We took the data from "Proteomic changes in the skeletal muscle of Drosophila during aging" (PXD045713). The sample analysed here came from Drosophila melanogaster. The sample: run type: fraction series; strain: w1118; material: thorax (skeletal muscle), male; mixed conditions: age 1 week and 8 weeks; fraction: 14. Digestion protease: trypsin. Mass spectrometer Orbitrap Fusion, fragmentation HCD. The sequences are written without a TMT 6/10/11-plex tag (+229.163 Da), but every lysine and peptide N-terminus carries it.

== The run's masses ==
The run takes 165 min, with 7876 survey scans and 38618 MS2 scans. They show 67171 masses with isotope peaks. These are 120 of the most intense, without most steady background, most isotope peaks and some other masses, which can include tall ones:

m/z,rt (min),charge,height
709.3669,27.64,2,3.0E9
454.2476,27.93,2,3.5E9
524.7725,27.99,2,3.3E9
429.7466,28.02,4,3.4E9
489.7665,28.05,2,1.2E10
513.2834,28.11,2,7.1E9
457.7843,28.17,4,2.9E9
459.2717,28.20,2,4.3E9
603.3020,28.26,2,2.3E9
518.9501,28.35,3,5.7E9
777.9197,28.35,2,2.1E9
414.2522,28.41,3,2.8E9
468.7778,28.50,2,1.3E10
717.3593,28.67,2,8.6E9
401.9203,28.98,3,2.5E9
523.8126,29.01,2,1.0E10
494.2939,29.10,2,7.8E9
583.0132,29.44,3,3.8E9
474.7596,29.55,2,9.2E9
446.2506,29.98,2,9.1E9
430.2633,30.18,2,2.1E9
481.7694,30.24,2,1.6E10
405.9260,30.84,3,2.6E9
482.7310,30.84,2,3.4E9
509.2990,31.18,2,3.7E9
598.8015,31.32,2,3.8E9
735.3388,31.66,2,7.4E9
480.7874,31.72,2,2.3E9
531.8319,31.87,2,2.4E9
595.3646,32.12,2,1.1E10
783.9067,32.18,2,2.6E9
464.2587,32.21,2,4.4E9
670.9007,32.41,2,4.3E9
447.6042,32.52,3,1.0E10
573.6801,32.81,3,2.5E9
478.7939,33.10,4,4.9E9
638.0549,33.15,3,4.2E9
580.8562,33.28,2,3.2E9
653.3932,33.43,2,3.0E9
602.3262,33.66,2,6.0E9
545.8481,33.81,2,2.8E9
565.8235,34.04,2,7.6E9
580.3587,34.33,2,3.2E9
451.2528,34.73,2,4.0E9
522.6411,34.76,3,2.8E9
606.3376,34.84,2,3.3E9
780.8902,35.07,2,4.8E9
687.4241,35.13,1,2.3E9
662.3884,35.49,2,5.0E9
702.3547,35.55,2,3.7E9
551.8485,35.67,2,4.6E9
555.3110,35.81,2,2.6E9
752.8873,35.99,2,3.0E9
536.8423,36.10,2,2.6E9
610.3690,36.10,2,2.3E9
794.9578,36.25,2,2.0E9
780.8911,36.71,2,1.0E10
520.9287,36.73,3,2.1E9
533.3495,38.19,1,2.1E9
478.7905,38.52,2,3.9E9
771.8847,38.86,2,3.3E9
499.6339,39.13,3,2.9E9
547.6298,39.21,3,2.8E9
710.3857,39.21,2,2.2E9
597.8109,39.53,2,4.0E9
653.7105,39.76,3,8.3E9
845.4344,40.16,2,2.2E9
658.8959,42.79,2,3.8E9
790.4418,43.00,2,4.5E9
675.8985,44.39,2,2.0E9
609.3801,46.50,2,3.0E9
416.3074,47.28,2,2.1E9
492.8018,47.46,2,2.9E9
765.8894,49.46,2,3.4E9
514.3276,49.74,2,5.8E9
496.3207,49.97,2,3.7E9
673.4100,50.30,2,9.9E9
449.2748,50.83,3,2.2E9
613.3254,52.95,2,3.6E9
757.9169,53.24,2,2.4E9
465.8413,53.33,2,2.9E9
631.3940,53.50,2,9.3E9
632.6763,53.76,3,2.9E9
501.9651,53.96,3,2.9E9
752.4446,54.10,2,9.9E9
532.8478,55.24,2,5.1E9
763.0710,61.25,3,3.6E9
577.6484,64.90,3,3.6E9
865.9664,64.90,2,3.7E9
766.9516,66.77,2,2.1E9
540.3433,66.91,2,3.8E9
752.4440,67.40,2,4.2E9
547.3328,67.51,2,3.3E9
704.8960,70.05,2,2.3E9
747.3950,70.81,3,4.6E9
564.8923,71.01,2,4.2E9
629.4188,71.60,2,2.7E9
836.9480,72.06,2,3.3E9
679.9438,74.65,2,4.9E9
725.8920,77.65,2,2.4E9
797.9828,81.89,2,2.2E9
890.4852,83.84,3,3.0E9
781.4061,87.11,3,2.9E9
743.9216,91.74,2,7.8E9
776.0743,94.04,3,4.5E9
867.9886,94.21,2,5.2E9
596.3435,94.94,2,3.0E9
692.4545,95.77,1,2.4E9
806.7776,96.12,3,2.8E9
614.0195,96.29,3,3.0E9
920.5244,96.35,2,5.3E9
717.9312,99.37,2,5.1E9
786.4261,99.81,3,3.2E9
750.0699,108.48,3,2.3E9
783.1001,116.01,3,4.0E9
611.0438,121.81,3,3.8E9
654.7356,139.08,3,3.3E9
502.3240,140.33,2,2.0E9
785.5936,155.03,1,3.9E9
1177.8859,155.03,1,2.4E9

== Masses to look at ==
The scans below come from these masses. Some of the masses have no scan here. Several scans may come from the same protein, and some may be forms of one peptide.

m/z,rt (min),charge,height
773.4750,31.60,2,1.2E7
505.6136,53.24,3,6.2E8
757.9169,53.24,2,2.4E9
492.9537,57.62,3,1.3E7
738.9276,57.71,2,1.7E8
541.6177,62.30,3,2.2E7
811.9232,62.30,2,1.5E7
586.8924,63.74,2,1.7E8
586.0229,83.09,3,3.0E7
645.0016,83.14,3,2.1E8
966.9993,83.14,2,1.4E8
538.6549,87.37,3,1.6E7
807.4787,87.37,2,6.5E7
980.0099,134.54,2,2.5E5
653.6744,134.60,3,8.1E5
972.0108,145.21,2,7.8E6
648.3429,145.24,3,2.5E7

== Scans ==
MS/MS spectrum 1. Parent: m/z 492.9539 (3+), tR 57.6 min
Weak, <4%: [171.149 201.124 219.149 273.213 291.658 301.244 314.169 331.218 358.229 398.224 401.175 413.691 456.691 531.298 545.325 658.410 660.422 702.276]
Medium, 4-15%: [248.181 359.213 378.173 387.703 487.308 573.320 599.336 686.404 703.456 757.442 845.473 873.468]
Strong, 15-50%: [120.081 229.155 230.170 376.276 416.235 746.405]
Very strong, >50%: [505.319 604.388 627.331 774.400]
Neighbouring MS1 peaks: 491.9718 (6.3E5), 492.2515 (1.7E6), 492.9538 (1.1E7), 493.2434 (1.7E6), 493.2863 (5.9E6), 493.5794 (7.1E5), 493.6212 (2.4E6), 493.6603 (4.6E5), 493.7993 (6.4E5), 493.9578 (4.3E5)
Ranked matches:
1) EGPNFVVEK (confidence 99%)
From: Probable cytochrome P450 28a5 (Cyp28a5, Q9V419)
Assignments: {"b4": 627.331, "y3": 604.388, "y2": 505.319, "b5": 774.400, "Imm-F": 120.081, "a5": 746.405, "y1": 376.276, "b2": 416.235, "cleaved tag": 230.170, "a4": 599.336, "b1": 359.213, "y2-H2O": 487.308, "y4": 703.456, "b6": 873.468, "a6": 845.473, "b2-H2O": 398.224, "a1": 331.218}

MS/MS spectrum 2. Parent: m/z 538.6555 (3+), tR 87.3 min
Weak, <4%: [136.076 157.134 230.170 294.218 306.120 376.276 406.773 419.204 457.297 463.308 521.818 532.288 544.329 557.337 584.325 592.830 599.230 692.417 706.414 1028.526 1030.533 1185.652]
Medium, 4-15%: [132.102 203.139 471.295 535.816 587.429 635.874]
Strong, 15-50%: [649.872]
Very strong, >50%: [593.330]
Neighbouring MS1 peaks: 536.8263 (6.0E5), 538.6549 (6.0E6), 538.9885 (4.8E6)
Ranked matches:
1) KPGAEEDLLAL (confidence 99%)
From: GH05942p (DmTOM1, Q9VSZ1)
Assignments: {"b7 2+": 593.330, "b8 2+": 649.872, "y1": 132.102, "y2": 203.139, "b1": 587.429, "b5 2+": 471.295, "b6 2+": 535.816, "b7": 1185.652, "b9 2+": 706.414, "PGAEED internal": 599.230, "cleaved tag": 230.170, "b4 2+": 406.773, "b1 2+": 294.218, "b7-H2O 2+": 584.325, "y5": 544.329}

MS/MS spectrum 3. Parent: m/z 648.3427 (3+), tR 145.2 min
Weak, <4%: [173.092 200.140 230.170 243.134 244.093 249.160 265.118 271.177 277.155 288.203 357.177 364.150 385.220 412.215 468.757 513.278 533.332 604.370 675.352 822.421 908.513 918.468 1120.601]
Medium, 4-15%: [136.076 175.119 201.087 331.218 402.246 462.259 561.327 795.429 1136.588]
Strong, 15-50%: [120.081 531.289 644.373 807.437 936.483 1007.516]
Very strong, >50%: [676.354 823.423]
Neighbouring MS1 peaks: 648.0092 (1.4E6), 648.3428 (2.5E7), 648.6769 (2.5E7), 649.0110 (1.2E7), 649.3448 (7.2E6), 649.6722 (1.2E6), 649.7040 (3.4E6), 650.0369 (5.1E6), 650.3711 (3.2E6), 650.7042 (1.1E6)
Ranked matches:
1) TMVDFIAEYLENIR (confidence 99%)
From: Aromatic-L-amino-acid decarboxylase (Ddc, P05031)
Assignments: {"b4": 676.354, "b5": 823.423, "y6": 807.437, "y8": 1007.516, "y5": 644.373, "Imm-F": 120.081, "y4": 531.289, "y7": 936.483, "Imm-Y": 136.076, "y3": 402.246, "a5": 795.429, "b2": 462.259, "y1": 175.119, "b3": 561.327, "AE internal": 201.087, "b8": 1136.588, "b1": 331.218, "y3-NH3": 385.220, "YL-CO internal": 249.160, "y7-H2O": 918.468, "y2": 288.203, "LEN internal": 357.177, "AEY internal": 364.150, "AE-CO internal": 173.092, "y2-NH3": 271.177, "y4-H2O": 513.278, "EN internal": 244.093, "a3": 533.332, "cleaved tag": 230.170, "LE internal": 243.134, "YL internal": 277.155, "y9": 1120.601}

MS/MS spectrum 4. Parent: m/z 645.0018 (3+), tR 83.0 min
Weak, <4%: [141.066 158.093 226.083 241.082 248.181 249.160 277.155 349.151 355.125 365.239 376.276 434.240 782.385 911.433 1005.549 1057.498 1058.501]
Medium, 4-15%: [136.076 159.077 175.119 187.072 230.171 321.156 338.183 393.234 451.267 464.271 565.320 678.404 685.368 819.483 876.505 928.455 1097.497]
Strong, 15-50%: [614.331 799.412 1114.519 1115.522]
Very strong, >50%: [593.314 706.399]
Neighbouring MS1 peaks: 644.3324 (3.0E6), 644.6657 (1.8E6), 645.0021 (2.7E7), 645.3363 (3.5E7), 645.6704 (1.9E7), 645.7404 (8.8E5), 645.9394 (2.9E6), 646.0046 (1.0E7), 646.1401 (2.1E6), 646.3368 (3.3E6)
Ranked matches:
1) YAEIIGEENAYLYR (confidence 99%)
From: Phosphate carrier protein, mitochondrial (Mpcp2, Q9XZE4)
Assignments: {"b3": 593.314, "b4": 706.399, "y4": 614.331, "y9 iso1": 1115.522, "y6": 799.412, "y9": 1114.519, "b2": 464.271, "y1": 175.119, "a3": 565.320, "y3": 451.267, "b5": 819.483, "y5": 685.368, "a4": 678.404, "y2": 338.183, "y7": 928.455, "Imm-Y": 136.076, "GE internal": 187.072, "cleaved tag": 230.171, "b1": 393.234, "b6": 876.505, "y2-NH3": 321.156, "GE-CO internal": 159.077, "y9-NH3": 1097.497, "YL-CO internal": 249.160, "y1-NH3": 158.093, "NAY internal": 349.151, "b7": 1005.549, "y8 iso1": 1058.501, "y8": 1057.498, "y3-NH3": 434.240, "a1": 365.239, "YL internal": 277.155, "y7-NH3": 911.433, "y6-NH3": 782.385}

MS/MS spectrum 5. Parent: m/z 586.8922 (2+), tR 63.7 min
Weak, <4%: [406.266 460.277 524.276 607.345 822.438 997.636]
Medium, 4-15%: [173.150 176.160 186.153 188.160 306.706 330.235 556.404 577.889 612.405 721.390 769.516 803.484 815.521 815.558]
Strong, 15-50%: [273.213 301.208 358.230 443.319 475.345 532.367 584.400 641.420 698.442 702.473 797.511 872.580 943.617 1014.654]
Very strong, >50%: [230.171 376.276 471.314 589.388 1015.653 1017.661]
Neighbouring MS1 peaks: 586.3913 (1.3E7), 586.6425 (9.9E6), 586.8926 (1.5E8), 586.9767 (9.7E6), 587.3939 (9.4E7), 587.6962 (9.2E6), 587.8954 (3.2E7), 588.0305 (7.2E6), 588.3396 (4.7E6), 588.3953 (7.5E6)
Ranked matches:
1) AGLLGGVK (confidence 99%)
From: Aromatic-L-amino-acid decarboxylase (Ddc, P05031)
Assignments: {"cleaved tag": 230.171, "y4": 589.388, "b3": 471.314, "y1": 376.276, "y5": 702.473, "b4": 584.400, "b2": 358.230, "y7": 872.580, "a3": 443.319, "b1": 301.208, "b6": 698.442, "y2": 475.345, "a1": 273.213, "y3": 532.367, "b7": 797.511, "b5": 641.420, "a7": 769.516, "a4": 556.404, "y6": 815.558, "precursor-H2O 2+": 577.889, "a2": 330.235}

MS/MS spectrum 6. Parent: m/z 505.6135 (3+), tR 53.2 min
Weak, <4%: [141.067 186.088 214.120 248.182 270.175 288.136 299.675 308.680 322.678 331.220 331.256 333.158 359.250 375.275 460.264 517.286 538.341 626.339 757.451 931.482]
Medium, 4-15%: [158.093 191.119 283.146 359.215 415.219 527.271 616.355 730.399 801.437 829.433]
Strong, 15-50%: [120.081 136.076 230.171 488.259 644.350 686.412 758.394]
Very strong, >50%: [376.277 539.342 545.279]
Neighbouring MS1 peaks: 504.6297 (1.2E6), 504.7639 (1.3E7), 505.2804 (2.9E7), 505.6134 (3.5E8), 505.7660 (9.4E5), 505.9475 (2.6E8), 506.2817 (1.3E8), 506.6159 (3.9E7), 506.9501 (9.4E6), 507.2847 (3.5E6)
Ranked matches:
1) EEGVNAFYK (confidence 99%)
From: Phosphate carrier protein, mitochondrial (Mpcp2, Q9XZE4)
Assignments: {"y2": 539.342, "y1": 376.277, "b3": 545.279, "b5": 758.394, "b4": 644.350, "Imm-F": 120.081, "cleaved tag": 230.171, "Imm-Y": 136.076, "y3": 686.412, "b2": 488.259, "a4": 616.355, "b6": 829.433, "b1": 359.215, "b3-H2O": 527.271, "NA-CO internal": 158.093, "a5": 730.399, "a6": 801.437, "y2 2+": 270.175, "a1": 331.220, "y4": 757.451, "NA internal": 186.088, "a2": 460.264, "VN internal": 214.120, "a3": 517.286, "y1-NH3": 359.250, "b4-H2O": 626.339, "NAF internal": 333.158}

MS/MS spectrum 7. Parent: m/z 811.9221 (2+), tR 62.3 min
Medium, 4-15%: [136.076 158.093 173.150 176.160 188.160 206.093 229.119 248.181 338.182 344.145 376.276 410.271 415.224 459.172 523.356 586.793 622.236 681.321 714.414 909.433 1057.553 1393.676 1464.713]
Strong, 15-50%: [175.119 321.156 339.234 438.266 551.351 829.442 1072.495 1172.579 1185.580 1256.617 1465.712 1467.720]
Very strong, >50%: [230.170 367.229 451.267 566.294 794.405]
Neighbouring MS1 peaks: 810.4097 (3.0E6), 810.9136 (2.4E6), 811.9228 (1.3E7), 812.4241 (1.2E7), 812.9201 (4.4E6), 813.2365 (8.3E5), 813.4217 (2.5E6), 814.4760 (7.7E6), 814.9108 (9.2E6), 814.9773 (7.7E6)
Ranked matches:
1) HAIYDLDDIYR (confidence 99%)
From: Probable cytochrome P450 28a5 (Cyp28a5, Q9V419)
Assignments: {"cleaved tag": 230.170, "y3": 451.267, "y4": 566.294, "y6": 794.405, "b1": 367.229, "b2": 438.266, "y1": 175.119, "b5": 829.442, "b3": 551.351, "b8": 1172.579, "y10": 1256.617, "a1": 339.234, "y2-NH3": 321.156, "y8": 1072.495, "y9": 1185.580, "Imm-Y": 136.076, "b5 2+": 415.224, "b4": 714.414, "y2": 338.182, "DLD internal": 344.145, "b7": 1057.553, "y7": 909.433, "b8 2+": 586.793, "y1-NH3": 158.093, "a2": 410.271, "a3": 523.356, "DL internal": 229.119, "DLDD internal": 459.172, "y5": 681.321}

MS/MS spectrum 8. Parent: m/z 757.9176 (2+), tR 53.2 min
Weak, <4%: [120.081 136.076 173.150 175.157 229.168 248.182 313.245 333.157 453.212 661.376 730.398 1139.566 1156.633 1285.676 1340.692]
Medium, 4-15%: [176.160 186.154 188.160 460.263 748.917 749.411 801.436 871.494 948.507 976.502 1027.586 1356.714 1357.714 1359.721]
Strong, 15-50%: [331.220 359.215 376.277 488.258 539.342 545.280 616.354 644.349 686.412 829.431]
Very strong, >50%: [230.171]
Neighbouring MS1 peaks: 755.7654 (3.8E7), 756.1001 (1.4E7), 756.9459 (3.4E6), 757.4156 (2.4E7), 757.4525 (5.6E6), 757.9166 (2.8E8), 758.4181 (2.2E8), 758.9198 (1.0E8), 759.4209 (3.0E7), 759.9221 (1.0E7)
Same neutral mass as scan 6, at another charge and at about the same time. The peaks in common include that scan's b1, b2, b3, b4, b6, y1, y2 and y3.
Ranked matches:
1) EEGVNAFYK (confidence 99%)
From: Phosphate carrier protein, mitochondrial (Mpcp2, Q9XZE4)
Assignments: {"cleaved tag": 230.171, "y1": 376.277, "b1": 359.215, "y2": 539.342, "b3": 545.280, "b2": 488.258, "a1": 331.220, "b4": 644.349, "y3": 686.412, "a4": 616.354, "b6": 829.431, "a2": 460.263, "b7": 976.502, "y5": 871.494, "precursor-NH3 2+": 749.411, "y7": 1027.586, "a6": 801.436, "precursor-H2O 2+": 748.917, "a7": 948.507, "b8": 1139.566, "y8": 1156.633, "Imm-F": 120.081, "NAF internal": 333.157, "Imm-Y": 136.076}

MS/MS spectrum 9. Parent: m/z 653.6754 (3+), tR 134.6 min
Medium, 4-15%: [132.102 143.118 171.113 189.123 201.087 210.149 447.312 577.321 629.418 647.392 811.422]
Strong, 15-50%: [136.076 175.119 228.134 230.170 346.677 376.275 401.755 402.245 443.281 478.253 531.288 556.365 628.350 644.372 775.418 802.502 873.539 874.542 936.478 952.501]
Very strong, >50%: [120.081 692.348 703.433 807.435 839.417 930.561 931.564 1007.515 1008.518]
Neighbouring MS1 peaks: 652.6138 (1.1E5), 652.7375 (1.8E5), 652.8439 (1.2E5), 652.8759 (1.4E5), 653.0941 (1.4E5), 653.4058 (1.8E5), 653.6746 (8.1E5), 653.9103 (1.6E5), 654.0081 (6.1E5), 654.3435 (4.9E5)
Relative to scan 3, this peptide measures about 16.00 Da heavier. Recurring here: that scan's y1, y3, y4, y5, y6, y7 and y8. Moved by the same mass: that scan's b2 to 478.253, b3 to 577.321, b4 to 692.348, b5 to 839.417.
Ranked matches:
1) TM[Oxidation]VDFIAEYLENIR (confidence 99%)
From: Aromatic-L-amino-acid decarboxylase (Ddc, P05031)
Assignments: {"b4": 692.348, "b5": 839.417, "Imm-F": 120.081, "y8 iso1": 1008.518, "y8": 1007.515, "y6": 807.435, "b4-CH4SO": 628.350, "y5": 644.372, "y4": 531.288, "Imm-Y": 136.076, "y7": 936.478, "cleaved tag": 230.170, "b2": 478.253, "y1": 175.119, "b5-CH4SO": 775.418, "y3": 402.245, "b6": 952.501, "NI internal": 228.134, "b3": 577.321, "AE internal": 201.087, "a5": 811.422}

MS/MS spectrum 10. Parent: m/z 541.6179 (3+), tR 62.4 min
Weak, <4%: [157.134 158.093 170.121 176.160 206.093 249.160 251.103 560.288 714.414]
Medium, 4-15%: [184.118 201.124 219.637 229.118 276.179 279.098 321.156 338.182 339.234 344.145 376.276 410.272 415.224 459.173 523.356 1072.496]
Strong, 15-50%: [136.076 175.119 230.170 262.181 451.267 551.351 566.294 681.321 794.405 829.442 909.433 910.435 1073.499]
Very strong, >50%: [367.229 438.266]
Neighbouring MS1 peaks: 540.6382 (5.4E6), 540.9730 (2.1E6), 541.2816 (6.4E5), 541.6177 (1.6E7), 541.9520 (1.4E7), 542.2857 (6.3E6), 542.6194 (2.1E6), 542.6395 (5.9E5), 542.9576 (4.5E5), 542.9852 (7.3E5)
The same neutral mass as scan 7, at another charge and at about the same time. Shared peaks include scan 7's y1, y2, y3, y4, y5, y6, y7 and y8.
Ranked matches:
1) HAIYDLDDIYR (confidence 99%)
From: Probable cytochrome P450 28a5 (Cyp28a5, Q9V419)
Assignments: {"b2": 438.266, "b1": 367.229, "Imm-Y": 136.076, "b3": 551.351, "y5": 681.321, "y3": 451.267, "y4": 566.294, "y6": 794.405, "y7 iso1": 910.435, "y7": 909.433, "cleaved tag": 230.170, "y1": 175.119, "b5": 829.442, "y2-NH3": 321.156, "y8": 1072.496, "DL-CO internal": 201.124, "a2": 410.272, "DLD internal": 344.145, "y2": 338.182, "a1": 339.234, "b5 2+": 415.224, "b2 2+": 219.637, "YD internal": 279.098, "b1 2+": 184.118, "a3": 523.356, "DL internal": 229.118, "DLDD internal": 459.173, "b3 2+": 276.179, "y1-NH3": 158.093, "b4": 714.414, "YD-CO internal": 251.103}

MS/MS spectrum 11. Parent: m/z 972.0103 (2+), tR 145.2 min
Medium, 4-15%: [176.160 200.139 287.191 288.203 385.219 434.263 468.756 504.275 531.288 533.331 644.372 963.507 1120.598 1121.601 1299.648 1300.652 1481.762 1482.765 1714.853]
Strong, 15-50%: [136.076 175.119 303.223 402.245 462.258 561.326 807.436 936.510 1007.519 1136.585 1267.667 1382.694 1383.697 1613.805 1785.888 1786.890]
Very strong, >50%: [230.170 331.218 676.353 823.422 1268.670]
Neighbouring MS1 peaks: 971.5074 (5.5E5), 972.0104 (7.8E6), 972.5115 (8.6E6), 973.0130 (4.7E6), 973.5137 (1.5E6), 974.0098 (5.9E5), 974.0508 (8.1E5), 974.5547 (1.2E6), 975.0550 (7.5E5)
Same neutral mass as scan 3, at another charge and at about the same time. Recurring here: that scan's y1, y2, y3, y4, y5, y6, y8 and y9.
Ranked matches:
1) TMVDFIAEYLENIR (confidence 99%)
From: Aromatic-L-amino-acid decarboxylase (Ddc, P05031)
Assignments: {"b4": 676.353, "cleaved tag": 230.170, "b5": 823.422, "b1": 331.218, "y10 iso1": 1268.670, "b2": 462.258, "y10": 1267.667, "y1": 175.119, "y6": 807.436, "y3": 402.245, "b8": 1136.585, "b6": 936.510, "y11 iso1": 1383.697, "a1": 303.223, "b3": 561.326, "Imm-Y": 136.076, "y11": 1382.694, "y8": 1007.519, "y12 iso1": 1482.765, "a2": 434.263, "a3": 533.331, "y3-NH3": 385.219, "y9 iso1": 1121.601, "y9": 1120.598, "b9 iso1": 1300.652, "y12": 1481.762, "y2": 288.203, "y4": 531.288, "y5": 644.372, "b9": 1299.648}

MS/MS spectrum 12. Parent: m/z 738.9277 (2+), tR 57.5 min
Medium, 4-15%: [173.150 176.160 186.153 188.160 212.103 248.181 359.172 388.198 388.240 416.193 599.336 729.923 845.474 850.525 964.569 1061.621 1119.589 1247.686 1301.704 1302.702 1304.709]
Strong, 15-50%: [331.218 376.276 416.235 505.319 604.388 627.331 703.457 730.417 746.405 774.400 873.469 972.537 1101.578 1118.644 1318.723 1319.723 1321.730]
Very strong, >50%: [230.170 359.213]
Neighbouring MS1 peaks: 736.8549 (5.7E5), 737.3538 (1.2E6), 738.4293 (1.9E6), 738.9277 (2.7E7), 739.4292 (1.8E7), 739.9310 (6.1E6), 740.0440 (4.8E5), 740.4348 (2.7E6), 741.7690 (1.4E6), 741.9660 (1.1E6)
The same neutral mass as scan 1, at another charge and at about the same time. The peaks in common include that scan's b2, b4, b5, b6, y1, y2, y3 and y4.
Ranked matches:
1) EGPNFVVEK (confidence 99%)
From: Probable cytochrome P450 28a5 (Cyp28a5, Q9V419)
Assignments: {"cleaved tag": 230.170, "b1": 359.213, "y1": 376.276, "y3": 604.388, "b5": 774.400, "b6": 873.469, "y2": 505.319, "a1": 331.218, "a5": 746.405, "b2": 416.235, "y4": 703.457, "y8": 1118.644, "b4": 627.331, "b7": 972.537, "b8": 1101.578, "precursor-NH3 2+": 730.417, "a6": 845.474, "y5": 850.525, "y7": 1061.621, "precursor-H2O 2+": 729.923, "a4": 599.336, "PNF internal": 359.172, "GPNF internal": 416.193, "a2": 388.240, "y6": 964.569, "PN internal": 212.103}

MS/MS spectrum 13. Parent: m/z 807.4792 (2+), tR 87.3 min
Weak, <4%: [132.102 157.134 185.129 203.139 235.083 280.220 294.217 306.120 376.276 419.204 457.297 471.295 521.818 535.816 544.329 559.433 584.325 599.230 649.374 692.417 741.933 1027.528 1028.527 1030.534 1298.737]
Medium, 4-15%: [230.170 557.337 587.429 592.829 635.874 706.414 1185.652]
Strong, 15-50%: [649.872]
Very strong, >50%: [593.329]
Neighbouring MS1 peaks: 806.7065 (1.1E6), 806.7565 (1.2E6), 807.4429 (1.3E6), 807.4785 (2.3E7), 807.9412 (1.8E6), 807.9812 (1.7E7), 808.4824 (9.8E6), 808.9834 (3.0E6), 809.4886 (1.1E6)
The same neutral mass as scan 2, in a different charge state and at about the same time. Shared peaks include scan 2's b6 2+, b7, b7 2+, b8 2+, b9 2+, y1, y2 and y5.
Ranked matches:
1) KPGAEEDLLAL (confidence 99%)
From: GH05942p (DmTOM1, Q9VSZ1)
Assignments: {"b7 2+": 593.329, "b8 2+": 649.872, "b1": 587.429, "b7": 1185.652, "b9 2+": 706.414, "cleaved tag": 230.170, "b6 2+": 535.816, "b5 2+": 471.295, "PGAEED internal": 599.230, "a1": 559.433, "b8": 1298.737, "b7-H2O 2+": 584.325, "y2": 203.139, "y2-H2O": 185.129, "y10": 1027.528, "b10 2+": 741.933, "y5": 544.329, "y1": 132.102}

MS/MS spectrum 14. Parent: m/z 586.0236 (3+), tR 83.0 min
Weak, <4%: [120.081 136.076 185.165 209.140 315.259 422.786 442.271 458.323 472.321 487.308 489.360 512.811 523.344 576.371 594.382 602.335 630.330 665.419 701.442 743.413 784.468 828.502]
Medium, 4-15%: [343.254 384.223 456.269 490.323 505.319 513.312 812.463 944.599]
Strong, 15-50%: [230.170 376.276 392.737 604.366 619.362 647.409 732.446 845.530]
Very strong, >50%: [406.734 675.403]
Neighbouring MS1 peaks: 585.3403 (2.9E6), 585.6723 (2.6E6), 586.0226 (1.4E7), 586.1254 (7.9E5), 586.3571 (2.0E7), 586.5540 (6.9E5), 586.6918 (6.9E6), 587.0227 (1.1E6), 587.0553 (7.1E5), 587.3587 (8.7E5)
Ranked matches:
1) IFNAHVLLNEK (confidence 99%)
From: Nitrilase and fragile histidine triad fusion protein NitFhit (NitFhit, O76464)
Assignments: {"b4": 675.403, "b5 2+": 406.734, "y3": 619.362, "b3": 604.366, "y4": 732.446, "y5": 845.530, "cleaved tag": 230.170, "y1": 376.276, "a4": 647.409, "b6 2+": 456.269, "y2": 505.319, "b5": 812.463, "b2": 490.323, "b1": 343.254, "y6": 944.599, "y3-NH3": 602.335, "a5": 784.468, "a1": 315.259, "b7 2+": 512.811, "y2-H2O": 487.308, "a3": 576.371, "Imm-F": 120.081, "y5-NH3": 828.502}

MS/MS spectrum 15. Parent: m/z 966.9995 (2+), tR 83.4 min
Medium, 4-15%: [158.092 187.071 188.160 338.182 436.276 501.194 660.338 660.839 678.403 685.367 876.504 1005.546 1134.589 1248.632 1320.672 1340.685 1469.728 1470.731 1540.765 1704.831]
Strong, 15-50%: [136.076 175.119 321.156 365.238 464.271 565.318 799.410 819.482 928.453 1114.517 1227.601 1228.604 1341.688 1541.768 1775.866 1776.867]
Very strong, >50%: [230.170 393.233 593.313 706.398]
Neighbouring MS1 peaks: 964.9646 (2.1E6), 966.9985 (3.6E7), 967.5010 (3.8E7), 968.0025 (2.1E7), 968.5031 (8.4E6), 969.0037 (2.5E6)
Same neutral mass as scan 4, at another charge and at about the same time. Shared peaks include scan 4's b6, b7, y1, y2, y5, y6, y7 and y9.
Ranked matches:
1) YAEIIGEENAYLYR (confidence 99%)
From: Phosphate carrier protein, mitochondrial (Mpcp2, Q9XZE4)
Assignments: {"cleaved tag": 230.170, "b3": 593.313, "b4": 706.398, "b1": 393.233, "b5": 819.482, "y1": 175.119, "a1": 365.238, "b2": 464.271, "y9": 1114.517, "y10 iso1": 1228.604, "Imm-Y": 136.076, "y6": 799.410, "y10": 1227.601, "a3": 565.318, "y13 iso1": 1541.768, "y11 iso1": 1341.688, "y7": 928.453, "y2-NH3": 321.156, "b7": 1005.546, "y11": 1340.685, "b6": 876.504, "y13": 1540.765, "a2": 436.276, "a4": 678.403, "y12 iso1": 1470.731, "y2": 338.182, "b8": 1134.589, "y5": 685.367, "y1-NH3": 158.092, "b9": 1248.632, "y12": 1469.728, "GE internal": 187.071}

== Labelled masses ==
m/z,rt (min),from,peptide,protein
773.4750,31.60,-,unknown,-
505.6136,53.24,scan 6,EEGVNAFYK,Mpcp2
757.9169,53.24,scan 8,EEGVNAFYK,Mpcp2
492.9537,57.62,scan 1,EGPNFVVEK,Cyp28a5
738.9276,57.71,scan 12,EGPNFVVEK,Cyp28a5
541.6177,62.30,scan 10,HAIYDLDDIYR,Cyp28a5
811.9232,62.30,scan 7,HAIYDLDDIYR,Cyp28a5
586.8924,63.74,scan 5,AGLLGGVK,Ddc
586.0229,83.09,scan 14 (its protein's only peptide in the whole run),IFNAHVLLNEK,NitFhit (rests on one peptide)
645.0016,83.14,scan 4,YAEIIGEENAYLYR,Mpcp2
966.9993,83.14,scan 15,YAEIIGEENAYLYR,Mpcp2
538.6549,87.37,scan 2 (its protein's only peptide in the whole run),KPGAEEDLLAL,DmTOM1 (rests on one peptide)
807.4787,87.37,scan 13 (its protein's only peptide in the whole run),KPGAEEDLLAL,DmTOM1 (rests on one peptide)
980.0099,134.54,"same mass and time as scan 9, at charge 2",TM[Oxidation]VDFIAEYLENIR,Ddc
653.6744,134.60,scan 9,TM[Oxidation]VDFIAEYLENIR,Ddc
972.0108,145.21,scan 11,TMVDFIAEYLENIR,Ddc
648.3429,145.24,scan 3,TMVDFIAEYLENIR,Ddc

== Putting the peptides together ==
- Scans 1, 7, 10 and 12: 2 peptides of Probable cytochrome P450 28a5 (Cyp28a5, Q9V419). These scans cover residues 53-63 and 388-396 of its 505 residues.
- Scans 3, 5, 9 and 11: 2 peptides of Aromatic-L-amino-acid decarboxylase (Ddc, P05031). These scans cover residues 47-60 and 233-240 of its 510 residues.
- Scans 4, 6, 8 and 15: 2 peptides of Phosphate carrier protein, mitochondrial (Mpcp2, Q9XZE4). These scans cover residues 145-158 and 207-215 of its 356 residues.